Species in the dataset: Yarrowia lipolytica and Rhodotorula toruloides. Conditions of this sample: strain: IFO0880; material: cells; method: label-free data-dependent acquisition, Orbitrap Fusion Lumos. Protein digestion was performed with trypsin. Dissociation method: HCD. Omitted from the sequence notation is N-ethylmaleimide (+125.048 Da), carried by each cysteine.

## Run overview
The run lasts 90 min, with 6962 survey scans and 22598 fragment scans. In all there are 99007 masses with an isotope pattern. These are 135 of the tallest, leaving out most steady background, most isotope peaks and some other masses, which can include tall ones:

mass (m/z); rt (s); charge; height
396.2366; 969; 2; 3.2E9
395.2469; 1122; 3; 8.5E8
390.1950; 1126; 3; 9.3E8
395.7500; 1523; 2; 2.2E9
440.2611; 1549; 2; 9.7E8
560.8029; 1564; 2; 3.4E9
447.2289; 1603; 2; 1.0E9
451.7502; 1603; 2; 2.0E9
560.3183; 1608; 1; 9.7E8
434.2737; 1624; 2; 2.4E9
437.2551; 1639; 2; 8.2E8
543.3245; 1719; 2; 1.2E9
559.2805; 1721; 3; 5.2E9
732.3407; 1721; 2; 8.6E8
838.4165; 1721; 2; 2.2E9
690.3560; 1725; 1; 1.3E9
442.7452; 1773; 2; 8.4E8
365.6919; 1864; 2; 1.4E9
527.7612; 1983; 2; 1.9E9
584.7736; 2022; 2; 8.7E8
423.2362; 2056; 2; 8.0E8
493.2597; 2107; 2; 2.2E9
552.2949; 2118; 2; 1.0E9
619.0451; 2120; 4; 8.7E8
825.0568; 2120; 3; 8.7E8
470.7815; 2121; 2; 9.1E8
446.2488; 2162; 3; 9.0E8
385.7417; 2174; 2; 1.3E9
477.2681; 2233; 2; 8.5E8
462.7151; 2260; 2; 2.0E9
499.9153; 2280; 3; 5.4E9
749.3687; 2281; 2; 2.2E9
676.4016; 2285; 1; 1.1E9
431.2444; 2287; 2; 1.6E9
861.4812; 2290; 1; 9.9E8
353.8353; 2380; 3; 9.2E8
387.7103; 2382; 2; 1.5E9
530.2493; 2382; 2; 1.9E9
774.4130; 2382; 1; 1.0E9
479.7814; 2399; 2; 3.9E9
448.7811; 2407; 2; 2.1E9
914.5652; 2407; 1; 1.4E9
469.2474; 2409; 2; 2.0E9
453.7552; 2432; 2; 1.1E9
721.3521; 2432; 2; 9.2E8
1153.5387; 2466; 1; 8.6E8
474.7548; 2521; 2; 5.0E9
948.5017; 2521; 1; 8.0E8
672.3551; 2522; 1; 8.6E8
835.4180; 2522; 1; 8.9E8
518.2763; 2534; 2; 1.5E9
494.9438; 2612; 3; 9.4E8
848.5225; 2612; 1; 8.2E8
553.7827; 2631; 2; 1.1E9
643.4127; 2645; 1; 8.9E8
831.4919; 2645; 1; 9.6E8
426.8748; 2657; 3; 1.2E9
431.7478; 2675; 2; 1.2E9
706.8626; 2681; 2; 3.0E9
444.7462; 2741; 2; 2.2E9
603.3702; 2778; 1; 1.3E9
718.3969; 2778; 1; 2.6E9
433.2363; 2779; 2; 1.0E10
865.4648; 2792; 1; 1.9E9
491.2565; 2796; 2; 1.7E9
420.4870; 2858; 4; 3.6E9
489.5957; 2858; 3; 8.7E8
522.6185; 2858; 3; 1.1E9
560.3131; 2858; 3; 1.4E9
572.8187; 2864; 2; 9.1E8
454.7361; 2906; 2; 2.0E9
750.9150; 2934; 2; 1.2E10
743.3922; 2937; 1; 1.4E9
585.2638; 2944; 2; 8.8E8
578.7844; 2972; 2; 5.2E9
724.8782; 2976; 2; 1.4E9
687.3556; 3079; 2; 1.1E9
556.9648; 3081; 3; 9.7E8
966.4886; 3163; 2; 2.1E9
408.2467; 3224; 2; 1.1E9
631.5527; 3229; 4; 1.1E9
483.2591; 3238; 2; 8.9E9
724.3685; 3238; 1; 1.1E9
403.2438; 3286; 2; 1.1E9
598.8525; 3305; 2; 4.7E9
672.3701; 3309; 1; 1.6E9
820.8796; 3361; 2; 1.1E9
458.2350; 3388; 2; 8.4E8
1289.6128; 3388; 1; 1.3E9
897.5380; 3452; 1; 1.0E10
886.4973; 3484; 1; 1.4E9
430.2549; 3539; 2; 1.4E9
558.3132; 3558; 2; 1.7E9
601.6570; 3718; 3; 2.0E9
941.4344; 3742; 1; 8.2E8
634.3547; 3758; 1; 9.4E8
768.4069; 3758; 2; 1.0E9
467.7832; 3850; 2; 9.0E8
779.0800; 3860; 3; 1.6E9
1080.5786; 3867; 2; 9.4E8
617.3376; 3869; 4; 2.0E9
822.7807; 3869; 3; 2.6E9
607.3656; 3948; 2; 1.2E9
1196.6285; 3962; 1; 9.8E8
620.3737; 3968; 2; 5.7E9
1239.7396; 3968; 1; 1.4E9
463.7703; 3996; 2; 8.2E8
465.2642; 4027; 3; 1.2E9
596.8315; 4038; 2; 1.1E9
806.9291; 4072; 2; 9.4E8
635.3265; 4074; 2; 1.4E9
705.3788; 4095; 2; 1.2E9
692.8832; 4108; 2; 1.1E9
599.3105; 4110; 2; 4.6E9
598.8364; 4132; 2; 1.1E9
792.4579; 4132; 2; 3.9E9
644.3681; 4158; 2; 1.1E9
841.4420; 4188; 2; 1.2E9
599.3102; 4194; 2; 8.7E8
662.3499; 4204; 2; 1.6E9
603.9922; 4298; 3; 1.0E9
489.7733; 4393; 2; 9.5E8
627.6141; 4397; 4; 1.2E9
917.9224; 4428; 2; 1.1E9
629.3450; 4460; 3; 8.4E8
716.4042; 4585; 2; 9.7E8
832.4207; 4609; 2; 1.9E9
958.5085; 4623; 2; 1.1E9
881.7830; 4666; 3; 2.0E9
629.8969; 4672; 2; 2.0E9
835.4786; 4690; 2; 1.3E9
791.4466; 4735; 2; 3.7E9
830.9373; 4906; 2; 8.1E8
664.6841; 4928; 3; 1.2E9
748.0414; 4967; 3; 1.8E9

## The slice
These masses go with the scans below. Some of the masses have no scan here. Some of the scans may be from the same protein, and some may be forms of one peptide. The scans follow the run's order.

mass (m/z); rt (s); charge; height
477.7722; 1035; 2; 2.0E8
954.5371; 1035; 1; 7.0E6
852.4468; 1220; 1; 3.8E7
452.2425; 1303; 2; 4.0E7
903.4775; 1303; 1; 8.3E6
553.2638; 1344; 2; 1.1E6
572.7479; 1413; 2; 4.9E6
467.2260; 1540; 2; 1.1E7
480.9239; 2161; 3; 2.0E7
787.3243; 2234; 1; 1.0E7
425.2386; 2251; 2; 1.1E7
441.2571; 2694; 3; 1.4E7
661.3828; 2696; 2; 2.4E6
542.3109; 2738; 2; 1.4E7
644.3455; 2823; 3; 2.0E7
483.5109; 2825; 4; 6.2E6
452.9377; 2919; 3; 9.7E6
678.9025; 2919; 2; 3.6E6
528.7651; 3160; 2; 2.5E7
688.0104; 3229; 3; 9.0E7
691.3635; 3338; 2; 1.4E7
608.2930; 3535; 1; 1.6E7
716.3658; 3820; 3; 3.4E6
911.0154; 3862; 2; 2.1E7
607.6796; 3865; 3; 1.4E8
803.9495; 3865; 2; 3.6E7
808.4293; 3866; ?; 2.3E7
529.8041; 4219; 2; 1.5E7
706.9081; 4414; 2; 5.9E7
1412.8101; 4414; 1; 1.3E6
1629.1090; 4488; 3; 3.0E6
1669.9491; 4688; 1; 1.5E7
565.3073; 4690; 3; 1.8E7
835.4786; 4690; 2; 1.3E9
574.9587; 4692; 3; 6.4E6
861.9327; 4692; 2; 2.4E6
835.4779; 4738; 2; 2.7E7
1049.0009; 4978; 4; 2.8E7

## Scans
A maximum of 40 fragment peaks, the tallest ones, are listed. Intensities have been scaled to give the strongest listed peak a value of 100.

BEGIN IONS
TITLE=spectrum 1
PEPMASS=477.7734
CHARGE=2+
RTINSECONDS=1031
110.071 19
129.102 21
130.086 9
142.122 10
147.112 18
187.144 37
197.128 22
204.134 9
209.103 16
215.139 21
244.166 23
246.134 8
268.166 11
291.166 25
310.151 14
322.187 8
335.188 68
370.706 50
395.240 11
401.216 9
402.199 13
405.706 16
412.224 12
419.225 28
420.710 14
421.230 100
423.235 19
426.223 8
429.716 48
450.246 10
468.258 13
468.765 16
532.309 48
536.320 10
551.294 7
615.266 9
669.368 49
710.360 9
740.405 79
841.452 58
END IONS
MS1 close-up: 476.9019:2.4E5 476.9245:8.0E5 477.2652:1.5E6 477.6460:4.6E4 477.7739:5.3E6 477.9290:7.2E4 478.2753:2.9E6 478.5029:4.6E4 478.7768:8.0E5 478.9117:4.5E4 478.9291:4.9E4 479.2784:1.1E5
Interpretation: ITAHIQSGK (high)
From: Aldehyde dehydrogenase (FGENESH: predicted gene_2.122, A0A0K3C8W2)
Peak annotations: 421.230 -> y8(2+) | 740.405 -> y7 | 335.188 -> y6(2+) | 841.452 -> y8 | 370.706 -> y7(2+) | 669.368 -> y6 | 532.309 -> y5 | 187.144 -> a2 | 419.225 -> y4 | 291.166 -> y3 | 197.128 -> b2-H2O | 215.139 -> b2 | 129.102 -> y1-H2O | 110.071 -> Imm-H | 423.235 -> b4 | 147.112 -> y1 | 209.103 -> internal-AH | 468.765 -> p-H2O(2+) | 310.151 -> internal-TAH | 402.199 -> y4-NH3 | 412.224 -> y8-H2O(2+) | 395.240 -> a4 | 268.166 -> b3-H2O | 450.246 -> internal-AHIQ | 536.320 -> b5 | 130.086 -> y1-NH3 | 204.134 -> y2 | 401.216 -> y4-H2O | 322.187 -> internal-AHI

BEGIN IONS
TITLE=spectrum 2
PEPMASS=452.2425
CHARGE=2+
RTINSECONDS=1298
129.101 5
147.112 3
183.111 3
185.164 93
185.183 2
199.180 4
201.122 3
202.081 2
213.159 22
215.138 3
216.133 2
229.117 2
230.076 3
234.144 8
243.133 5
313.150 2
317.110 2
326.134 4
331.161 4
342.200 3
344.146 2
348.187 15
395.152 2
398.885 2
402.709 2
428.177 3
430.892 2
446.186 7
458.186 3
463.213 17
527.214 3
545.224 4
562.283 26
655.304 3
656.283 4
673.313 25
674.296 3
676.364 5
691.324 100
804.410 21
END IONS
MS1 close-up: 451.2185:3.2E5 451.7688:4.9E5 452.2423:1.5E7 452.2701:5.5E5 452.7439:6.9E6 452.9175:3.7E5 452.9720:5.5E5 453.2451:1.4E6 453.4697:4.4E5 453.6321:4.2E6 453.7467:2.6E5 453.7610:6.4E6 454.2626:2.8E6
Interpretation: VIEVDNSK (high)
From: Aldehyde dehydrogenase (FGENESH: predicted gene_2.122, A0A0K3C8W2)
Peak annotations: 691.324 -> y6 | 185.164 -> a2 | 562.283 -> y5 | 673.313 -> y6-H2O | 213.159 -> b2 | 804.410 -> y7 | 463.213 -> y4 | 348.187 -> y3 | 234.144 -> y2 | 446.186 -> y4-NH3 | 243.133 -> internal-IE | 129.101 -> y1-H2O | 331.161 -> y3-NH3 | 326.134 -> internal-EVD-H2O | 674.296 -> y6-NH3 | 147.112 -> y1 | 215.138 -> internal-IE-CO | 342.200 -> b3 | 201.122 -> internal-EV-CO | 230.076 -> internal-DN | 458.186 -> internal-EVDN | 229.117 -> internal-EV | 344.146 -> internal-EVD | 202.081 -> internal-NS | 402.709 -> y7(2+) | 317.110 -> internal-DNS | 216.133 -> y2-H2O

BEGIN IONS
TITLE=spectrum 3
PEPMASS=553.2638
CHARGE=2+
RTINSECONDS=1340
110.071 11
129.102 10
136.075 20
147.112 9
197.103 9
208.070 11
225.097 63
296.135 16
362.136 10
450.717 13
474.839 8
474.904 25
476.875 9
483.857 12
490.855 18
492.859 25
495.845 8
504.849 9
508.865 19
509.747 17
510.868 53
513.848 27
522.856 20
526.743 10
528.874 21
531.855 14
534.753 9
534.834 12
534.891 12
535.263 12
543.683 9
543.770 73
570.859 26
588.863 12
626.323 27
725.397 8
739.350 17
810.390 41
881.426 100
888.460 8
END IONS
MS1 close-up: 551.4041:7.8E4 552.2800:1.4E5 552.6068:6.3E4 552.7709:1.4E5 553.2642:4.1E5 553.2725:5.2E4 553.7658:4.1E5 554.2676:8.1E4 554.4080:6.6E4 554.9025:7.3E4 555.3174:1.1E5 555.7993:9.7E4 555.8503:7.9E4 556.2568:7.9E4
Interpretation: SHAAYQSWR (fairly high)
From: Succinate semialdehyde dehydrogenase (AAT19DRAFT_16836, A0A2T0A4G9)
Peak annotations: 881.426 -> y7 | 225.097 -> b2 | 810.390 -> y6 | 136.075 -> Imm-Y | 739.350 -> y5 | 509.747 -> y8(2+) | 296.135 -> b3 | 110.071 -> Imm-H | 197.103 -> a2

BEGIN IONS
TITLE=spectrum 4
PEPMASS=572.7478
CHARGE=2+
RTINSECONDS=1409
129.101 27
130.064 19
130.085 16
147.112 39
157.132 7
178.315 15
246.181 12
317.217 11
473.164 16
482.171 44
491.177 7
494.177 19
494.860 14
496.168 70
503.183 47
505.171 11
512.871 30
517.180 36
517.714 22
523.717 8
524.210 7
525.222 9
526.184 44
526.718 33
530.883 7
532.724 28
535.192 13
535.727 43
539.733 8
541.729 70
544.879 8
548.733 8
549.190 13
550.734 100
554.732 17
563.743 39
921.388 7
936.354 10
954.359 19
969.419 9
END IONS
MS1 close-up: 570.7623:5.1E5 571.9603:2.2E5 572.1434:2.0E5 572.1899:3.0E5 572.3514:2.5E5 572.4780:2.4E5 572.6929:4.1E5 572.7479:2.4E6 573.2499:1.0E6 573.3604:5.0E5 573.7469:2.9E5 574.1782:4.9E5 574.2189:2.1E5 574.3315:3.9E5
Interpretation: not identified

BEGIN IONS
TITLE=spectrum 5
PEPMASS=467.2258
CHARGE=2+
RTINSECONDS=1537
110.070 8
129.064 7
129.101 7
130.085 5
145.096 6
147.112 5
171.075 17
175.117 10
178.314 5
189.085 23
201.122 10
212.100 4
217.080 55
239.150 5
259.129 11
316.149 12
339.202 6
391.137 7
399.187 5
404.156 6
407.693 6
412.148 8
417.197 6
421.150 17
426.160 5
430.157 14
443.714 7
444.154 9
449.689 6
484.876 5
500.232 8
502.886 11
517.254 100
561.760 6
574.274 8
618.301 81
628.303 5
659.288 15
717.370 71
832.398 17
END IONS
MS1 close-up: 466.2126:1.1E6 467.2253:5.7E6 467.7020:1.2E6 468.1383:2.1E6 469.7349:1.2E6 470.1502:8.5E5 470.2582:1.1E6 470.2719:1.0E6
Interpretation: TDVTPNMR (high)
From: Aldehyde dehydrogenase (FGENESH: predicted gene_2.122, A0A0K3C8W2)
Peak annotations: 517.254 -> y4 | 618.301 -> y5 | 717.370 -> y6 | 217.080 -> b2 | 189.085 -> a2 | 832.398 -> y7 | 316.149 -> b3 | 259.129 -> y4(2+) | 175.117 -> y1 | 201.122 -> internal-VT | 500.232 -> y4-NH3 | 407.693 -> y7-H2O(2+) | 417.197 -> b4 | 628.303 -> b6 | 399.187 -> b4-H2O | 212.100 -> internal-PN

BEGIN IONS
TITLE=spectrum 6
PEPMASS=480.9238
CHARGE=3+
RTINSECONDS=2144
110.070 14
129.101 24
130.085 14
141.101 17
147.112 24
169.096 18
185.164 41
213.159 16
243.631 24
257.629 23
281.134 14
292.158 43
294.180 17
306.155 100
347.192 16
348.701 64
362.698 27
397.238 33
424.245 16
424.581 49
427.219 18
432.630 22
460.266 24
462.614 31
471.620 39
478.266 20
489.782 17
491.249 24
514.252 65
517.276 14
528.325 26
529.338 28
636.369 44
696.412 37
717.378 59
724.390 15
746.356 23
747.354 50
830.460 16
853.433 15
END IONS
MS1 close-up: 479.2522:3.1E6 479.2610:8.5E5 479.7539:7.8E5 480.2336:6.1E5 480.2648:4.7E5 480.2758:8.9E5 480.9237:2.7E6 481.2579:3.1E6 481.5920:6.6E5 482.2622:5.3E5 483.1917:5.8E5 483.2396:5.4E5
Interpretation: HRGYPIEQLAEK (high)
From: Citrate synthase (FGENESH: predicted gene_1.159, A0A0K3C642)
Peak annotations: 306.155 -> b5(2+) | 514.252 -> b4 | 717.378 -> y6 | 362.698 -> b6(2+) | 491.249 -> b8(2+) | 129.101 -> y1-H2O | 147.112 -> y1 | 257.629 -> b4(2+) | 427.219 -> b7(2+) | 347.192 -> y3 | 830.460 -> y7 | 853.433 -> b7 | 724.390 -> b6 | 110.070 -> Imm-H | 130.085 -> y1-NH3

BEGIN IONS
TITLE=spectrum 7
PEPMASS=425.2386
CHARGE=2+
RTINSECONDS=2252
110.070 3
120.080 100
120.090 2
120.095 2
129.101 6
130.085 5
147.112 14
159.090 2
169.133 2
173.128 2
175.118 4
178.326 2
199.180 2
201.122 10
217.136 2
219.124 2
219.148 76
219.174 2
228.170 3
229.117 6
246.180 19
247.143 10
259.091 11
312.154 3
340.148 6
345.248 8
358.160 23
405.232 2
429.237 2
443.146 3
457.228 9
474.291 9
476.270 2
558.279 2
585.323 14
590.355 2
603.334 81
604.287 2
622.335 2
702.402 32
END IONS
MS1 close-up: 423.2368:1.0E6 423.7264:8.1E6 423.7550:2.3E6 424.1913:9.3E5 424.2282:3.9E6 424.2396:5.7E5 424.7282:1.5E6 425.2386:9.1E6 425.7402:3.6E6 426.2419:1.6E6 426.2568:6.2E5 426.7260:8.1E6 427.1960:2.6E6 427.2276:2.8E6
Interpretation: FVEEVVK (high)
From: Succinate semialdehyde dehydrogenase (AAT19DRAFT_16836, A0A2T0A4G9)
Peak annotations: 120.080 -> Imm-F | 603.334 -> y5 | 219.148 -> a2 | 702.402 -> y6 | 358.160 -> internal-VEE | 246.180 -> y2 | 585.323 -> y5-H2O | 147.112 -> y1 | 259.091 -> internal-EE | 201.122 -> internal-VE-CO | 247.143 -> b2 | 474.291 -> y4 | 457.228 -> internal-VEEV | 345.248 -> y3 | 340.148 -> internal-VEE-H2O | 129.101 -> y1-H2O | 229.117 -> internal-VE | 130.085 -> y1-NH3 | 228.170 -> y2-H2O

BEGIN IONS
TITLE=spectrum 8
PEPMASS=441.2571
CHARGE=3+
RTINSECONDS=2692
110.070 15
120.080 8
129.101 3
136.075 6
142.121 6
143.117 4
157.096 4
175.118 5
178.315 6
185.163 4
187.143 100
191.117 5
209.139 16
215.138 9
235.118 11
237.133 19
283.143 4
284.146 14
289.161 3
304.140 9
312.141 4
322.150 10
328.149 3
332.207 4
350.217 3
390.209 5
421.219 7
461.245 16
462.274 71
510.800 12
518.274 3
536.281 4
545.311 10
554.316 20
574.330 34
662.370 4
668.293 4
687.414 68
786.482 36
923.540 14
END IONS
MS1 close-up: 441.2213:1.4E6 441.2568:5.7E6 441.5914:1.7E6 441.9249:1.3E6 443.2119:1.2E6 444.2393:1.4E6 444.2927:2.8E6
Interpretation: TISPHVILATNR (high)
From: RuvB-like helicase (FGENESH: predicted gene_1.26, A0A0K3C6S2)
Peak annotations: 187.143 -> a2 | 462.274 -> y8(2+) | 687.414 -> y6 | 786.482 -> y7 | 574.330 -> y5 | 554.316 -> y10(2+) | 237.133 -> internal-HV | 209.139 -> internal-HV-CO | 461.245 -> y4 | 110.070 -> Imm-H | 923.540 -> y8 | 510.800 -> y9(2+) | 235.118 -> internal-PH | 322.150 -> internal-SPH | 545.311 -> y10-H2O(2+) | 215.138 -> b2 | 304.140 -> internal-SPH-H2O | 421.219 -> internal-SPHV | 175.118 -> y1 | 390.209 -> y3 | 536.281 -> b5 | 350.217 -> internal-HVI | 289.161 -> y2 | 518.274 -> b5-H2O

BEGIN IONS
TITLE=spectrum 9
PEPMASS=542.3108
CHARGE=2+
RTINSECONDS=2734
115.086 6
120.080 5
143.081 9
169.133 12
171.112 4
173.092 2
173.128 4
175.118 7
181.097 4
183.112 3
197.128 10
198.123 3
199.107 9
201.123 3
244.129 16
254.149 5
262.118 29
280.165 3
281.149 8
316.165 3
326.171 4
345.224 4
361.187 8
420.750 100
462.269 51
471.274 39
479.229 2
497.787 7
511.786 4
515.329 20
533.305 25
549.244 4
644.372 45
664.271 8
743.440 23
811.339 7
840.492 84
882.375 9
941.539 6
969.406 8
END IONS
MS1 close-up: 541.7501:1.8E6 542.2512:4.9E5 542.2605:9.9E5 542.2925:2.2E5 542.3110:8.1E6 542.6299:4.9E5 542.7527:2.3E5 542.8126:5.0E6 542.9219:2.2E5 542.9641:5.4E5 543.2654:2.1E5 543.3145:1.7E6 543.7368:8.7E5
Interpretation: not identified
Seems to contain ions of: LSAFDMQDR (2+, m/z 541.75): 175.118 -> y1 | 201.123 -> b2 | 549.244 -> y4 | 664.271 -> y5 | 811.339 -> y6 | 882.375 -> y7 | 969.406 -> y8

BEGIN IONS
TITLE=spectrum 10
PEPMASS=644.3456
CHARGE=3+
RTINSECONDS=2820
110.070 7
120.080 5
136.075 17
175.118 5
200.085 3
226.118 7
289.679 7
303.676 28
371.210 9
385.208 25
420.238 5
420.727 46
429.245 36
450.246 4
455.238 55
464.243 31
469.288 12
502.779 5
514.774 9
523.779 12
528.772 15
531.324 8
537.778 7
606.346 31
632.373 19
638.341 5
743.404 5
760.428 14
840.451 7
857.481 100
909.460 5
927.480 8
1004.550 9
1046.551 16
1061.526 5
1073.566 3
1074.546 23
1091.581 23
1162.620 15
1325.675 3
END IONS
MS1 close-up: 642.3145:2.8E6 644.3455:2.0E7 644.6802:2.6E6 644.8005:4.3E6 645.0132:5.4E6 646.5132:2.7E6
Interpretation: RQIAHYASFPQTGVSLR (high)
From: Protein-serine/threonine kinase (AAT19DRAFT_16402, A0A2T0A387)
Peak annotations: 857.481 -> y8 | 455.238 -> b8-H2O(2+) | 420.727 -> b7(2+) | 429.245 -> y8(2+) | 606.346 -> b5 | 464.243 -> b8(2+) | 303.676 -> b5(2+) | 385.208 -> b6(2+) | 1091.581 -> y10 | 1074.546 -> b9 | 632.373 -> y6 | 136.075 -> Imm-Y | 1046.551 -> a9 | 528.772 -> b9-H2O(2+) | 1162.620 -> y11 | 760.428 -> y7 | 469.288 -> b4 | 1004.550 -> y9 | 531.324 -> y5 | 927.480 -> b8 | 537.778 -> b9(2+) | 226.118 -> internal-PQ | 110.070 -> Imm-H | 840.451 -> b7 | 638.341 -> p-H2O(3+) | 420.238 -> y8-H2O(2+) | 502.779 -> y9(2+) | 743.404 -> y7-NH3 | 175.118 -> y1 | 120.080 -> Imm-F | 909.460 -> b8-H2O | 450.246 -> internal-QIAH | 1073.566 -> y10-H2O | 1325.675 -> y12

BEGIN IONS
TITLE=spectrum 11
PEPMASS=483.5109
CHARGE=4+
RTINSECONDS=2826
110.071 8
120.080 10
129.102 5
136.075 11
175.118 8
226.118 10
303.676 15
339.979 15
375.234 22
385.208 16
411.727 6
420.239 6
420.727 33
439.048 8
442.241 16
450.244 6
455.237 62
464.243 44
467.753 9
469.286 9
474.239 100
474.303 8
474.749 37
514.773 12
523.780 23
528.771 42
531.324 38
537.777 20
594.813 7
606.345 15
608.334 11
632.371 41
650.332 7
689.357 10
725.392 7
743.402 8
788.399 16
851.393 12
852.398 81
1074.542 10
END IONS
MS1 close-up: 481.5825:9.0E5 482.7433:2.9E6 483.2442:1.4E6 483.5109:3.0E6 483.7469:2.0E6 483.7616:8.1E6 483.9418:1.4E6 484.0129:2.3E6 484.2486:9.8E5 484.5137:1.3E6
Same neutral mass as scan 10, at another charge and at about the same time. Shared peaks include scan 10's b6(2+), b7(2+), b8(2+), b9, b9(2+), y1, y5 and y6.
Interpretation: RQIAHYASFPQTGVSLR (high)
From: Protein-serine/threonine kinase (AAT19DRAFT_16402, A0A2T0A387)
Peak annotations: 455.237 -> b8-H2O(2+) | 464.243 -> b8(2+) | 528.771 -> b9-H2O(2+) | 632.371 -> y6 | 531.324 -> y5 | 420.727 -> b7(2+) | 375.234 -> y3 | 537.777 -> b9(2+) | 385.208 -> b6(2+) | 303.676 -> b5(2+) | 606.345 -> b5 | 136.075 -> Imm-Y | 1074.542 -> b9 | 120.080 -> Imm-F | 226.118 -> internal-PQ | 469.286 -> b4 | 474.303 -> y4 | 175.118 -> y1 | 110.071 -> Imm-H | 743.402 -> y7-NH3 | 650.332 -> b11(2+) | 420.239 -> y8-H2O(2+) | 450.244 -> internal-QIAH

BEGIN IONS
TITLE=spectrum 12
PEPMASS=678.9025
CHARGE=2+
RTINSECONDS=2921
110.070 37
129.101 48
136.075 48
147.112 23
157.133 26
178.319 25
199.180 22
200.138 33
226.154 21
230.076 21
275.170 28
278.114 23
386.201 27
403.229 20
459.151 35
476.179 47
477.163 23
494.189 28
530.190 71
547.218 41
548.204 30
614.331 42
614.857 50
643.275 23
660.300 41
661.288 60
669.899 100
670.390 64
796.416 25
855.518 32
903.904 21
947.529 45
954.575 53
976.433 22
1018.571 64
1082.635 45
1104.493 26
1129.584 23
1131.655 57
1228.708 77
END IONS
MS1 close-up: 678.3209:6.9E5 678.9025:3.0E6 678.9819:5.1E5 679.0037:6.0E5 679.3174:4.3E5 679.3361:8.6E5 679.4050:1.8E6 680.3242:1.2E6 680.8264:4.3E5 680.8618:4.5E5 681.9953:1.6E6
Interpretation: KPLAGFQLVQQK (high)
From: RHTO0S06e01838g1_1 (RHTO0S_06e01838g, A0A061AW73)
Peak annotations: 669.899 -> p-H2O(2+) | 1228.708 -> y11 | 670.390 -> p-NH3(2+) | 1018.571 -> y9 | 1131.655 -> y10 | 954.575 -> b9 | 614.857 -> y11(2+) | 129.101 -> y1-H2O | 1082.635 -> b10 | 947.529 -> y8 | 614.331 -> internal-PLAGFQ | 855.518 -> b8 | 275.170 -> y2 | 386.201 -> y3-NH3 | 147.112 -> y1 | 226.154 -> b2 | 403.229 -> y3

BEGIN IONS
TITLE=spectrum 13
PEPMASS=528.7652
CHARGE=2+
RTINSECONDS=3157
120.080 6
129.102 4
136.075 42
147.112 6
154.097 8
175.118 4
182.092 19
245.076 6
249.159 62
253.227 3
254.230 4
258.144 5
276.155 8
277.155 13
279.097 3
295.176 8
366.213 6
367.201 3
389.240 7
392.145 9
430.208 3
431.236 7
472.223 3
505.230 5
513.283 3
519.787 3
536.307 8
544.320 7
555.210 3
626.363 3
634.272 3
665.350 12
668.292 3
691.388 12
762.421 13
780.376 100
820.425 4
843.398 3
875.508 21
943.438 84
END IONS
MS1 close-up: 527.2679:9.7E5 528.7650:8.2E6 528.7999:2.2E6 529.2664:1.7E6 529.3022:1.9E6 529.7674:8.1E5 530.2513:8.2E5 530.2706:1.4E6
Interpretation: IYDEFLEK (high)
From: Aldehyde dehydrogenase (FGENESH: predicted gene_2.122, A0A0K3C8W2)
Peak annotations: 780.376 -> y6 | 943.438 -> y7 | 249.159 -> a2 | 136.075 -> Imm-Y | 277.155 -> b2 | 665.350 -> y5 | 392.145 -> internal-DEF | 536.307 -> y4 | 276.155 -> y2 | 389.240 -> y3 | 147.112 -> y1 | 120.080 -> Imm-F | 245.076 -> internal-DE | 258.144 -> y2-H2O | 505.230 -> internal-DEFL | 129.102 -> y1-H2O | 668.292 -> b5 | 555.210 -> internal-YDEF | 472.223 -> y7(2+) | 279.097 -> internal-YD

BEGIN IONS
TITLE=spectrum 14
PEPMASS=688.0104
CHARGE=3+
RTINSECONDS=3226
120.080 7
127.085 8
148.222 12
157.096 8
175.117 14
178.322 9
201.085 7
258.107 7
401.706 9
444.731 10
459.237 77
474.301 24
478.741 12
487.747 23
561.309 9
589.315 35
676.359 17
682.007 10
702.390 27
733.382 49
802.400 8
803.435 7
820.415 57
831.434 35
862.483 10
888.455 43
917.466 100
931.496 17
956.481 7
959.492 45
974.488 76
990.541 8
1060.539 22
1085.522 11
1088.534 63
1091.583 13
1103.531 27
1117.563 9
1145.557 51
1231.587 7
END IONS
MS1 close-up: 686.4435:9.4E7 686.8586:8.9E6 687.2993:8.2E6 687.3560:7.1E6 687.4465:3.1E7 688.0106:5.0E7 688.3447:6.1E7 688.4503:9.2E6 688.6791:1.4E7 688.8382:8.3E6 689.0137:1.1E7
Interpretation: FRDAVLEGAEGPSGSDSVLR (high)
From: General negative regulator of transcription subunit 1 (Rt10032_c17g5878, A0A511KNE0)
Peak annotations: 917.466 -> y9 | 459.237 -> y9(2+) | 974.488 -> y10 | 1088.534 -> b10 | 820.415 -> y8 | 1145.557 -> b11 | 733.382 -> y7 | 959.492 -> b9 | 888.455 -> b8 | 831.434 -> b7 | 1103.531 -> y11 | 702.390 -> b6 | 474.301 -> y4 | 487.747 -> y10(2+) | 1060.539 -> a10 | 676.359 -> y6 | 931.496 -> a9 | 175.117 -> y1 | 478.741 -> y10-H2O(2+) | 1085.522 -> y11-H2O | 444.731 -> b8(2+) | 682.007 -> p-H2O(3+) | 401.706 -> y8-H2O(2+) | 1117.563 -> a11 | 802.400 -> y8-H2O | 201.085 -> internal-AE | 1231.587 -> y13 | 803.435 -> a7 | 120.080 -> Imm-F | 258.107 -> internal-EGA | 956.481 -> y10-H2O

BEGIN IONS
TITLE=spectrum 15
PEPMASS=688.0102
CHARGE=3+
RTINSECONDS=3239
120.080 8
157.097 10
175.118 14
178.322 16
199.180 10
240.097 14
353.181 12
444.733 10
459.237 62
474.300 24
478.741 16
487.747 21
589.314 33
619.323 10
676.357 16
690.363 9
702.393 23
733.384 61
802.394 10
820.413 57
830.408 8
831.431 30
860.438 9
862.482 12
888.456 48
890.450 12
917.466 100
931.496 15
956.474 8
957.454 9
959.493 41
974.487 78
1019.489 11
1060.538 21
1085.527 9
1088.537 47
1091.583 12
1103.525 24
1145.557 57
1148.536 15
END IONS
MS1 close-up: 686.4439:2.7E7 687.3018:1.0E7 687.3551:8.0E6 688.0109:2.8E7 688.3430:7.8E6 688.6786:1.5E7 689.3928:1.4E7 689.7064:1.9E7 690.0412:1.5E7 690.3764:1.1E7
Same precursor as scan 14 and at about the same time. Recurring here: that scan's y6, y7, y8, y9, y9(2+), y10, y10(2+) and y11.
Interpretation: FRDAVLEGAEGPSGSDSVLR (high)
From: General negative regulator of transcription subunit 1 (Rt10032_c17g5878, A0A511KNE0)
Peak annotations: 917.466 -> y9 | 974.487 -> y10 | 459.237 -> y9(2+) | 733.384 -> y7 | 1145.557 -> b11 | 820.413 -> y8 | 888.456 -> b8 | 1088.537 -> b10 | 959.493 -> b9 | 589.314 -> b5 | 831.431 -> b7 | 1103.525 -> y11 | 474.300 -> y4 | 702.393 -> b6 | 487.747 -> y10(2+) | 1060.538 -> a10 | 676.357 -> y6 | 478.741 -> y10-H2O(2+) | 931.496 -> a9 | 175.118 -> y1 | 444.733 -> b8(2+) | 802.394 -> y8-H2O | 1085.527 -> y11-H2O | 957.454 -> y10-NH3 | 956.474 -> y10-H2O | 120.080 -> Imm-F

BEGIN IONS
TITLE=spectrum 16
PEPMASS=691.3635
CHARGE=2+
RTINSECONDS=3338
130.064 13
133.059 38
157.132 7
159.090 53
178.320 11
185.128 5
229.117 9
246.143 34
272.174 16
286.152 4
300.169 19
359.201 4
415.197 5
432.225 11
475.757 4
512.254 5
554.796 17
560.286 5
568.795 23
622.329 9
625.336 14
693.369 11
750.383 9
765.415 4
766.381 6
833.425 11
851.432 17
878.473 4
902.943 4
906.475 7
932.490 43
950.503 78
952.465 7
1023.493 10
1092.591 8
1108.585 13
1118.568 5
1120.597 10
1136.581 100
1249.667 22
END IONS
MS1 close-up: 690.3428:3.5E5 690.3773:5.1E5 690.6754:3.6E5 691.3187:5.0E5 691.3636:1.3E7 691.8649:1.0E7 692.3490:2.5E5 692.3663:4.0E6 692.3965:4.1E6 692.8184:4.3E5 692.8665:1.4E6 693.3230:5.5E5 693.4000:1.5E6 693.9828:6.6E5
Interpretation: IANSVHAGTVWLN (high)
From: Aldehyde dehydrogenase (FGENESH: predicted gene_2.122, A0A0K3C8W2)
Peak annotations: 1136.581 -> b11 | 950.503 -> b10 | 159.090 -> Imm-W | 932.490 -> b10-H2O | 133.059 -> y1 | 246.143 -> y2 | 568.795 -> b11(2+) | 1249.667 -> b12 | 300.169 -> internal-WL | 851.432 -> b9 | 272.174 -> internal-WL-CO | 625.336 -> b12(2+) | 1108.585 -> a11 | 432.225 -> y3 | 693.369 -> b7 | 833.425 -> b9-H2O | 622.329 -> b6 | 750.383 -> b8 | 229.117 -> y2-NH3 | 157.132 -> a2 | 185.128 -> b2 | 560.286 -> b11-NH3(2+) | 415.197 -> y3-NH3 | 1118.568 -> b11-H2O | 475.757 -> b10(2+) | 286.152 -> internal-VW

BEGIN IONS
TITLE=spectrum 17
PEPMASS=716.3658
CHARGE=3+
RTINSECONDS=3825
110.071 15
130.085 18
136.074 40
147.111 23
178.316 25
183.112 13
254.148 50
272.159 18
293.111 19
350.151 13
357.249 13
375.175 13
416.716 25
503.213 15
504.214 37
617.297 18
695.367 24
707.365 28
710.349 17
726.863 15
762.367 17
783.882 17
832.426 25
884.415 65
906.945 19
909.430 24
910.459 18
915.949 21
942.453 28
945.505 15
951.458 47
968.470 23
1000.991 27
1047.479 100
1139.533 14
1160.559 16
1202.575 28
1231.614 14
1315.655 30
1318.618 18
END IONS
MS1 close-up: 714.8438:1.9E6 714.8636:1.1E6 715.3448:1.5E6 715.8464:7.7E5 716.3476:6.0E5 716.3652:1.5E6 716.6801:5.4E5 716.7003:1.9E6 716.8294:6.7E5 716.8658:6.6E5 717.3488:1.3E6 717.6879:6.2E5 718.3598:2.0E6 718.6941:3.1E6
Interpretation: [-17.0265]-QSGIGRELGSYALHNYTAVK (fairly high)
From: Aldehyde dehydrogenase (FGENESH: predicted gene_2.122, A0A0K3C8W2)
Peak annotations: 254.148 -> internal-TAV-H2O | 951.458 -> b18(2+) | 136.074 -> Imm-Y | 1315.655 -> b13 | 1202.575 -> b12 | 942.453 -> b18-H2O(2+) | 1000.991 -> b19(2+) | 416.716 -> y7(2+) | 832.426 -> y7 | 695.367 -> y6 | 968.470 -> b10 | 147.111 -> y1 | 915.949 -> b17(2+) | 906.945 -> b17-H2O(2+) | 130.085 -> y1-NH3 | 272.159 -> internal-TAV | 783.882 -> b15(2+) | 710.349 -> p-H2O(3+) | 726.863 -> b14(2+) | 110.071 -> Imm-H | 945.505 -> y8

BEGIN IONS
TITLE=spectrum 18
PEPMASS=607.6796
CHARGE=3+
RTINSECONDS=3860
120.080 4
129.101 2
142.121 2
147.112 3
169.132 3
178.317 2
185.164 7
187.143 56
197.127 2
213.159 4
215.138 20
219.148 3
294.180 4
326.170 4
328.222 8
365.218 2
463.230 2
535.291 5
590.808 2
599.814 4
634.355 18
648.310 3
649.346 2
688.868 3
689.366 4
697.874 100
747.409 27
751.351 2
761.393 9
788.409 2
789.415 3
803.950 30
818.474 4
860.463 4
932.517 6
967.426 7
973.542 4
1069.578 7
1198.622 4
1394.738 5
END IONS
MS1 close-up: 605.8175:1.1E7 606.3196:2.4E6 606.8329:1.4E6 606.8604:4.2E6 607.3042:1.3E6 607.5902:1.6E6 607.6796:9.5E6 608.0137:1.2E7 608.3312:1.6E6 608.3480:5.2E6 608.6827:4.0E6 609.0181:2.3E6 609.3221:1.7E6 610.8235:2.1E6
Interpretation: TIIVPVEHNAIPATAFK (high)
From: Citrate synthase (FGENESH: predicted gene_1.159, A0A0K3C642)
Peak annotations: 697.874 -> y13(2+) | 187.143 -> a2 | 803.950 -> y15(2+) | 747.409 -> y14(2+) | 215.138 -> b2 | 634.355 -> y6 | 328.222 -> b3 | 185.164 -> internal-IV-CO | 1069.578 -> y10 | 932.517 -> y9 | 535.291 -> y10(2+) | 1394.738 -> y13 | 599.814 -> y11(2+) | 120.080 -> Imm-F | 294.180 -> y2 | 213.159 -> internal-IV | 689.366 -> y13-NH3(2+) | 326.170 -> internal-PVE | 818.474 -> y8 | 1198.622 -> y11 | 648.310 -> internal-PVEHNA | 688.868 -> y13-H2O(2+) | 147.112 -> y1 | 197.127 -> b2-H2O | 649.346 -> y12(2+) | 590.808 -> y11-H2O(2+) | 365.218 -> y3 | 463.230 -> internal-PVEH | 129.101 -> y1-H2O

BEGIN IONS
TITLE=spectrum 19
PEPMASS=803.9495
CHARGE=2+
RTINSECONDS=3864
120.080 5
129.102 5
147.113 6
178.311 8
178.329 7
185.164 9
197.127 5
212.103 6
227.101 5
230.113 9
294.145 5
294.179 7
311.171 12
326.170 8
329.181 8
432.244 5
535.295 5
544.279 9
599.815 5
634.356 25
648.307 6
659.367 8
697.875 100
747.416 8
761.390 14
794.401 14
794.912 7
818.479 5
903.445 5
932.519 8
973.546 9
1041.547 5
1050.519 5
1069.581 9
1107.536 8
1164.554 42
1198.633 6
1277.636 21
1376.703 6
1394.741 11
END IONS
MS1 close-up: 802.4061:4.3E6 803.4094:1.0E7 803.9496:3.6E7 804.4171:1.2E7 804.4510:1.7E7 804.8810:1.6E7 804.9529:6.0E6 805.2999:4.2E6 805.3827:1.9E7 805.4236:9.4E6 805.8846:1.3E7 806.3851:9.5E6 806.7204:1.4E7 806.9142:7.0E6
Relative to scan 18, this peptide measures about 214.13 Da lighter. The two peak together, so the shorter may have broken off the longer in the ion source. Shared peaks include that scan's y9, y10, y10(2+), y11, y11(2+), y13, y13(2+) and y14(2+).
Interpretation: IVPVEHNAIPATAFK (high)
From: Citrate synthase (FGENESH: predicted gene_1.159, A0A0K3C642)
Peak annotations: 697.875 -> y13(2+) | 634.356 -> y6 | 1394.741 -> y13 | 1069.581 -> y10 | 973.546 -> b9 | 185.164 -> a2 | 747.416 -> y14(2+) | 932.519 -> y9 | 326.170 -> internal-PVE | 294.179 -> y2 | 1198.633 -> y11 | 648.307 -> internal-PVEHNA | 147.113 -> y1 | 120.080 -> Imm-F | 535.295 -> y10(2+) | 818.479 -> y8 | 599.815 -> y11(2+) | 197.127 -> internal-VP | 129.102 -> y1-H2O

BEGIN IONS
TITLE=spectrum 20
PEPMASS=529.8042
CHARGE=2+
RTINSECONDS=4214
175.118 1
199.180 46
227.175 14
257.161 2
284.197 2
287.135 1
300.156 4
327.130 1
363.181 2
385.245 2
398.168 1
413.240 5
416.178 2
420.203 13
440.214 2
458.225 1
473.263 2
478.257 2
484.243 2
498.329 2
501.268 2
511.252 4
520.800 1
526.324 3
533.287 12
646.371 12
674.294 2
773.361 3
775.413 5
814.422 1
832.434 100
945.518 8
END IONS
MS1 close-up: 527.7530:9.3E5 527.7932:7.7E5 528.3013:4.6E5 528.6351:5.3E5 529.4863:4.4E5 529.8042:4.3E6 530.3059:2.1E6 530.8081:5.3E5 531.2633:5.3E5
Interpretation: LIGELLGGMR (high)
From: ABC transporter (AAT19DRAFT_14111, A0A2T0AAR4)
Peak annotations: 832.434 -> y8 | 199.180 -> a2 | 227.175 -> b2 | 420.203 -> y4 | 533.287 -> y5 | 646.371 -> y6 | 945.518 -> y9 | 413.240 -> b4 | 775.413 -> y7 | 300.156 -> internal-IGE | 526.324 -> b5 | 284.197 -> b3 | 385.245 -> a4 | 473.263 -> y9(2+) | 498.329 -> a5 | 363.181 -> y3 | 814.422 -> y8-H2O | 175.118 -> y1 | 520.800 -> p-H2O(2+)

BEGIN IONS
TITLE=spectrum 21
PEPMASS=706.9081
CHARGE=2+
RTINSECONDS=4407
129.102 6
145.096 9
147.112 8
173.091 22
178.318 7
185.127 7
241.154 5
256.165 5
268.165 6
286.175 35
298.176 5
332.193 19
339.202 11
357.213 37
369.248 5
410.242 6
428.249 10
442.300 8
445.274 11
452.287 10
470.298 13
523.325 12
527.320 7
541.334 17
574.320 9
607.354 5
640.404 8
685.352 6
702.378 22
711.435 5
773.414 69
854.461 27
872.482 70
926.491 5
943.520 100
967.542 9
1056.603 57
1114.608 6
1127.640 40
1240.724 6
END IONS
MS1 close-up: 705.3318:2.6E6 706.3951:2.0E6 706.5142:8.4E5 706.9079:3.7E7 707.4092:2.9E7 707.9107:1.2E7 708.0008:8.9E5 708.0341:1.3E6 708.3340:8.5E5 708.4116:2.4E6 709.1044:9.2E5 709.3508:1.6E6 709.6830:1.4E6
Interpretation: TALALAVAQELGQK (high)
From: RuvB-like helicase (FGENESH: predicted gene_1.26, A0A0K3C6S2)
Peak annotations: 943.520 -> y9 | 872.482 -> y8 | 773.414 -> y7 | 1056.603 -> y10 | 1127.640 -> y11 | 357.213 -> b4 | 286.175 -> b3 | 702.378 -> y6 | 173.091 -> b2 | 332.193 -> y3 | 541.334 -> b6 | 470.298 -> b5 | 523.325 -> b6-H2O | 339.202 -> b4-H2O | 445.274 -> y4 | 428.249 -> y4-NH3 | 452.287 -> b5-H2O | 574.320 -> y5 | 145.096 -> a2 | 442.300 -> a5 | 640.404 -> b7 | 147.112 -> y1 | 185.127 -> internal-AL | 1240.724 -> y12 | 129.102 -> y1-H2O | 268.165 -> b3-H2O | 685.352 -> y6-NH3 | 256.165 -> internal-ALA | 926.491 -> y9-NH3 | 711.435 -> b8 | 369.248 -> internal-ALAL

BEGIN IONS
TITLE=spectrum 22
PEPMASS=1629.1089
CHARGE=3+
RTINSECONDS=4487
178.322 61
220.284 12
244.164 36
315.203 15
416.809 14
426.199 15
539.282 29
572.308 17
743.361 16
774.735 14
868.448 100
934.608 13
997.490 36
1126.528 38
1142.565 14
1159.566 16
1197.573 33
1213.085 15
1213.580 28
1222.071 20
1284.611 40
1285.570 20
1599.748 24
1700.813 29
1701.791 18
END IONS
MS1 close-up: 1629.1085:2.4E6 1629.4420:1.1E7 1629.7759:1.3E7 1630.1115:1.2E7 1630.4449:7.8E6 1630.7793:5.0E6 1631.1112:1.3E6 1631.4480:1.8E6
Interpretation: no reliable match

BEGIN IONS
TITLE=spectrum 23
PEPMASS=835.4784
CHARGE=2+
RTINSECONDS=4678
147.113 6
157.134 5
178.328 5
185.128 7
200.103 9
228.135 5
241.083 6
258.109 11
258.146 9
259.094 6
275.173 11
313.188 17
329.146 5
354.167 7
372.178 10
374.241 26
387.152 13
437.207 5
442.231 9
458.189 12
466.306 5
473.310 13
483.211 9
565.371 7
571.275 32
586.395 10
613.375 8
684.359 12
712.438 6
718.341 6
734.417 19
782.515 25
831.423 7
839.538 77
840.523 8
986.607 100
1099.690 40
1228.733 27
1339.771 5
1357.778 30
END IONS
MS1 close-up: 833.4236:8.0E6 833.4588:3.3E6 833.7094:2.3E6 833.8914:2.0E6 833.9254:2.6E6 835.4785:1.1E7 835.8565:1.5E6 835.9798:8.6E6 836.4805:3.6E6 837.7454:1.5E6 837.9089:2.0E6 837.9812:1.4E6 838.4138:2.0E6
Interpretation: IAQEEIFGPVLVVQK (high)
From: Aldehyde dehydrogenase (FGENESH: predicted gene_2.122, A0A0K3C8W2)
Peak annotations: 986.607 -> y9 | 839.538 -> y8 | 1099.690 -> y10 | 571.275 -> b5 | 1357.778 -> y12 | 1228.733 -> y11 | 374.241 -> y3 | 782.515 -> y7 | 734.417 -> y13-H2O(2+) | 313.188 -> b3 | 387.152 -> internal-QEE | 473.310 -> y4 | 458.189 -> internal-AQEE | 684.359 -> b6 | 275.173 -> y2 | 258.109 -> internal-QE | 586.395 -> y5 | 372.178 -> internal-EEI | 442.231 -> b4 | 200.103 -> internal-AQ | 258.146 -> y2-NH3 | 831.423 -> b7 | 185.128 -> b2 | 354.167 -> internal-EEI-H2O | 241.083 -> internal-EE-H2O | 147.113 -> y1 | 259.094 -> internal-EE | 157.134 -> a2 | 329.146 -> internal-AQE | 228.135 -> internal-VQ | 1339.771 -> y12-H2O

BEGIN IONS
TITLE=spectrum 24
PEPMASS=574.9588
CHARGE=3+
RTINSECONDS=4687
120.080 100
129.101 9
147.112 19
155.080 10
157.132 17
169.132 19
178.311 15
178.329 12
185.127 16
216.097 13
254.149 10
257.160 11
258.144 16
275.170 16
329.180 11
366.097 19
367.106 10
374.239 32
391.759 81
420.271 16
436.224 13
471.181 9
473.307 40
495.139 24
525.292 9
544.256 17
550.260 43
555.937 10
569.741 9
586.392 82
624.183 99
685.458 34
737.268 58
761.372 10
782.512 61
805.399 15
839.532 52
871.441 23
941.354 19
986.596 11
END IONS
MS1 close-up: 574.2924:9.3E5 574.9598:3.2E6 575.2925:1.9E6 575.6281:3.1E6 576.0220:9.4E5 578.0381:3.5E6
Compared with scan 23, this peptide measures about 52.91 Da heavier. The peaks in common include scan 23's y1, y2, y3, y4, y5, y7, y8 and y9. Shifted by that mass: that scan's b4 to 495.139, b5 to 624.183, b6 to 737.268.
Interpretation: IAQEEIFGPVLVVQK plus an iron(III) ion in place of three protons (+52.911 Da), site not determined (fairly high)
From: Aldehyde dehydrogenase (FGENESH: predicted gene_2.122, A0A0K3C8W2)
Peak annotations: 120.080 -> Imm-F | 624.183 -> b5 | 586.392 -> y5 | 391.759 -> y7(2+) | 782.512 -> y7 | 737.268 -> b6 | 839.532 -> y8 | 473.307 -> y4 | 685.458 -> y6 | 374.239 -> y3 | 495.139 -> b4 | 147.112 -> y1 | 941.354 -> b8 | 157.132 -> a2 | 185.127 -> b2 | 420.271 -> y8(2+) | 258.144 -> y2-NH3 | 275.170 -> y2 | 986.596 -> y9 | 257.160 -> y2-H2O | 155.080 -> internal-GP | 254.149 -> internal-GPV | 129.101 -> y1-H2O

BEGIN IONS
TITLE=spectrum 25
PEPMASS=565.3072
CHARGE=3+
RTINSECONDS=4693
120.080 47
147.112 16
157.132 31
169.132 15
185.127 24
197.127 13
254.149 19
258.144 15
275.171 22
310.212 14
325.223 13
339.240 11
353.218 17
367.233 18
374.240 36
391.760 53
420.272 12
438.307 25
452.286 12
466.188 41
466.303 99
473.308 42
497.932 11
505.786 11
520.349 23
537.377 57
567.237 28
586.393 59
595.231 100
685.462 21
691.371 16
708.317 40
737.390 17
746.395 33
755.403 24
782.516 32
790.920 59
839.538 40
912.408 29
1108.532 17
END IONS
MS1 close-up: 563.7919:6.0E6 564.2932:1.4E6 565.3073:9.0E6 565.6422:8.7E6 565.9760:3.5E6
Compared with scan 23, this peptide measures about 23.96 Da heavier. Recurring here: scan 23's b2, y1, y2, y3, y4, y5, y7 and y8. Moved by the same mass: scan 23's b5 to 595.231, b6 to 708.317.
Interpretation: IAQEEIFGPVLVVQK, carrying an aluminium ion in place of three protons (+23.958 Da) at an undetermined site (fairly high)
From: Aldehyde dehydrogenase (FGENESH: predicted gene_2.122, A0A0K3C8W2)
Peak annotations: 595.231 -> b5 | 586.393 -> y5 | 790.920 -> y14(2+) | 391.760 -> y7(2+) | 120.080 -> Imm-F | 473.308 -> y4 | 708.317 -> b6 | 839.538 -> y8 | 374.240 -> y3 | 746.395 -> y13-H2O(2+) | 782.516 -> y7 | 157.132 -> a2 | 912.408 -> b8 | 567.237 -> a5 | 185.127 -> b2 | 755.403 -> y13(2+) | 275.171 -> y2 | 685.462 -> y6 | 254.149 -> internal-GPV | 367.233 -> internal-GPVL | 1108.532 -> b10 | 147.112 -> y1 | 691.371 -> y12(2+) | 169.132 -> internal-PV-CO | 258.144 -> y2-NH3 | 310.212 -> internal-PVL | 197.127 -> internal-PV | 420.272 -> y8(2+)

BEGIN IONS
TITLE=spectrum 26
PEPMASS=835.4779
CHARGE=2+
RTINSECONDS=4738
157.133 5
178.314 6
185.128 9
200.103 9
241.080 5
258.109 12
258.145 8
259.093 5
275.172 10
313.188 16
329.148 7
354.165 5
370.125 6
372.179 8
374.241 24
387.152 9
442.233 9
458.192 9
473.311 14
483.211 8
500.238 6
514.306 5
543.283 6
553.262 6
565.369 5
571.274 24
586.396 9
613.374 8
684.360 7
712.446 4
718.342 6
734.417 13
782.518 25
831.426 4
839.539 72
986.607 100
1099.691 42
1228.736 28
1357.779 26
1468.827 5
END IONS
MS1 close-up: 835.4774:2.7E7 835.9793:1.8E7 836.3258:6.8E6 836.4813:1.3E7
The same precursor as scan 23. Recurring here: that scan's y4, y5, y7, y8, y9, y10, y11 and y12.
Interpretation: IAQEEIFGPVLVVQK (high)
From: Aldehyde dehydrogenase (FGENESH: predicted gene_2.122, A0A0K3C8W2)
Peak annotations: 986.607 -> y9 | 839.539 -> y8 | 1099.691 -> y10 | 1228.736 -> y11 | 1357.779 -> y12 | 782.518 -> y7 | 571.274 -> b5 | 374.241 -> y3 | 313.188 -> b3 | 473.311 -> y4 | 734.417 -> y13-H2O(2+) | 258.109 -> internal-QE | 275.172 -> y2 | 185.128 -> b2 | 586.396 -> y5 | 200.103 -> internal-AQ | 387.152 -> internal-QEE | 458.192 -> internal-AQEE | 442.233 -> b4 | 372.179 -> internal-EEI | 258.145 -> y2-NH3 | 684.360 -> b6 | 329.148 -> internal-AQE | 500.238 -> internal-QEEI | 543.283 -> a5 | 553.262 -> b5-H2O | 259.093 -> internal-EE | 354.165 -> internal-EEI-H2O | 157.133 -> a2 | 831.426 -> b7

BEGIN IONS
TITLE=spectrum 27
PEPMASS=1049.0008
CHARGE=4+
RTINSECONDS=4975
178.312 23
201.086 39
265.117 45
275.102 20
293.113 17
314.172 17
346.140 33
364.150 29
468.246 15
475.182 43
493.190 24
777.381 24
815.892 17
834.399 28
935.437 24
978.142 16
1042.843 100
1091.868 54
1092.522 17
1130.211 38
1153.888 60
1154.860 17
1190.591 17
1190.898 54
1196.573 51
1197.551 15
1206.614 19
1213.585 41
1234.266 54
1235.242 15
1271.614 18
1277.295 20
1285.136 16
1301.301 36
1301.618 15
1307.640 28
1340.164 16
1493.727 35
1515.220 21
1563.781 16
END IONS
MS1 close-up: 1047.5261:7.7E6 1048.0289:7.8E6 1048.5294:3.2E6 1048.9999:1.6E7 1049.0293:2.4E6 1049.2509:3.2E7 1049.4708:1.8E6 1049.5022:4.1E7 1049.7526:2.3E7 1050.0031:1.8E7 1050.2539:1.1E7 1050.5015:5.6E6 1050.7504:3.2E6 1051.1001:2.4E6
Interpretation: EYAELQADFPPHVQAAPDENNLLHWTGTITGPPDSAYK (high)
From: E2 ubiquitin-conjugating enzyme (AAT19DRAFT_15546, A0A2T0A7K9)
Peak annotations: 1042.843 -> y29(3+) | 1153.888 -> y32(3+) | 1091.868 -> y30(3+) | 1234.266 -> y34(3+) | 1196.573 -> y33(3+) | 265.117 -> a2 | 475.182 -> b4-H2O | 1213.585 -> y22(2+) | 201.086 -> internal-AE | 1130.211 -> y31(3+) | 1493.727 -> y14 | 346.140 -> b3-H2O | 364.150 -> b3 | 1307.640 -> y13 | 834.399 -> y8 | 935.437 -> y9 | 777.381 -> y7 | 493.190 -> b4 | 1515.220 -> y28(2+) | 1277.295 -> y35(3+) | 275.102 -> b2-H2O | 1206.614 -> y12 | 1271.614 -> b35(3+) | 815.892 -> y15(2+) | 293.113 -> b2 | 314.172 -> internal-AEL | 1563.781 -> y29(2+) | 978.142 -> y27(3+) | 468.246 -> y4

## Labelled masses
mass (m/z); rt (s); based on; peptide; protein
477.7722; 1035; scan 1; ITAHIQSGK; Aldehyde dehydrogenase (A0A0K3C8W2)
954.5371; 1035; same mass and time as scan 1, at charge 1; ITAHIQSGK; Aldehyde dehydrogenase (A0A0K3C8W2)
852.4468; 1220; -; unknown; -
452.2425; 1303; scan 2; VIEVDNSK; Aldehyde dehydrogenase (A0A0K3C8W2)
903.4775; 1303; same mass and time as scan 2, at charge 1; VIEVDNSK; Aldehyde dehydrogenase (A0A0K3C8W2)
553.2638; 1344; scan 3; SHAAYQSWR; Succinate semialdehyde dehydrogenase (A0A2T0A4G9)
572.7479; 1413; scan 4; unknown; -
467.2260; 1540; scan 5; TDVTPNMR; Aldehyde dehydrogenase (A0A0K3C8W2)
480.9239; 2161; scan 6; HRGYPIEQLAEK; Citrate synthase (A0A0K3C642)
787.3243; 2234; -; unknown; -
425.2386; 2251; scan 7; FVEEVVK; Succinate semialdehyde dehydrogenase (A0A2T0A4G9)
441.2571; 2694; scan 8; TISPHVILATNR; RuvB-like helicase (A0A0K3C6S2)
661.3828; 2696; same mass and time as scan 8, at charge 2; TISPHVILATNR; RuvB-like helicase (A0A0K3C6S2)
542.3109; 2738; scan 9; unknown; -
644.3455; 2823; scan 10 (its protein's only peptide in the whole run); RQIAHYASFPQTGVSLR; Protein-serine/threonine kinase (A0A2T0A387) (rests on one peptide)
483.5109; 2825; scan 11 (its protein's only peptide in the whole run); RQIAHYASFPQTGVSLR; Protein-serine/threonine kinase (A0A2T0A387) (rests on one peptide)
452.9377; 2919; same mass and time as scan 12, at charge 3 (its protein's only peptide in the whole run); KPLAGFQLVQQK; RHTO0S06e01838g1_1 (A0A061AW73) (rests on one peptide)
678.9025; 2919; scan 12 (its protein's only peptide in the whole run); KPLAGFQLVQQK; RHTO0S06e01838g1_1 (A0A061AW73) (rests on one peptide)
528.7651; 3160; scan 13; IYDEFLEK; Aldehyde dehydrogenase (A0A0K3C8W2)
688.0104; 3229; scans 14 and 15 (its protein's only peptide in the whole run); FRDAVLEGAEGPSGSDSVLR; General negative regulator of transcription subunit 1 (A0A511KNE0) (rests on one peptide)
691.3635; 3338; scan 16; IANSVHAGTVWLN; Aldehyde dehydrogenase (A0A0K3C8W2)
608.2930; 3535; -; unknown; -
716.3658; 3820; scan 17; [-17.0265]-QSGIGRELGSYALHNYTAVK; Aldehyde dehydrogenase (A0A0K3C8W2)
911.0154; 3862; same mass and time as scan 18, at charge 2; TIIVPVEHNAIPATAFK; Citrate synthase (A0A0K3C642)
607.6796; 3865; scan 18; TIIVPVEHNAIPATAFK; Citrate synthase (A0A0K3C642)
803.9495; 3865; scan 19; IVPVEHNAIPATAFK; Citrate synthase (A0A0K3C642)
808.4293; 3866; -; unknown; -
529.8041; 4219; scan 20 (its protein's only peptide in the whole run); LIGELLGGMR; ABC transporter (A0A2T0AAR4) (rests on one peptide)
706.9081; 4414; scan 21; TALALAVAQELGQK; RuvB-like helicase (A0A0K3C6S2)
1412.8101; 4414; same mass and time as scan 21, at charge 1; TALALAVAQELGQK; RuvB-like helicase (A0A0K3C6S2)
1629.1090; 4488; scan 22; unknown; -
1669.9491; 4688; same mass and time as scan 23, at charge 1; IAQEEIFGPVLVVQK; Aldehyde dehydrogenase (A0A0K3C8W2)
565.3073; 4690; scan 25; IAQEEIFGPVLVVQK and an aluminium ion in place of three protons (+23.958 Da), position not fixed by the fragments; Aldehyde dehydrogenase (A0A0K3C8W2)
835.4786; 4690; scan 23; IAQEEIFGPVLVVQK; Aldehyde dehydrogenase (A0A0K3C8W2)
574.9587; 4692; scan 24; IAQEEIFGPVLVVQK and an iron(III) ion in place of three protons (+52.911 Da), position not fixed by the fragments; Aldehyde dehydrogenase (A0A0K3C8W2)
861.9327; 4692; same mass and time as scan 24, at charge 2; IAQEEIFGPVLVVQK, carrying an iron(III) ion in place of three protons (+52.911 Da) at an undetermined site; Aldehyde dehydrogenase (A0A0K3C8W2)
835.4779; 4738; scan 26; IAQEEIFGPVLVVQK; Aldehyde dehydrogenase (A0A0K3C8W2)
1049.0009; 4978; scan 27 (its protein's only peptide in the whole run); EYAELQADFPPHVQAAPDENNLLHWTGTITGPPDSAYK; E2 ubiquitin-conjugating enzyme (A0A2T0A7K9) (rests on one peptide)

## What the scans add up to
- Scans 1, 2, 5, 13, 16, 17, 23, 24, 25 and 26: 7 peptides of Aldehyde dehydrogenase (FGENESH: predicted gene_2.122, A0A0K3C8W2). These scans cover residues 146-153, 316-323, 355-363, 389-411, 444-456 and 472-491 of its 503 residues.
- Scans 3 and 7: 2 peptides of Succinate semialdehyde dehydrogenase (AAT19DRAFT_16836, A0A2T0A4G9). These scans cover residues 37-45 and 292-298 of its 472 residues.
- Scans 6, 18 and 19: 3 peptides of Citrate synthase (FGENESH: predicted gene_1.159, A0A0K3C642). These scans cover residues 20-36 and 88-99 of its 488 residues.
- Scans 8 and 21: 2 peptides of RuvB-like helicase (FGENESH: predicted gene_1.26, A0A0K3C6S2). These scans cover residues 78-91 and 323-334 of its 467 residues.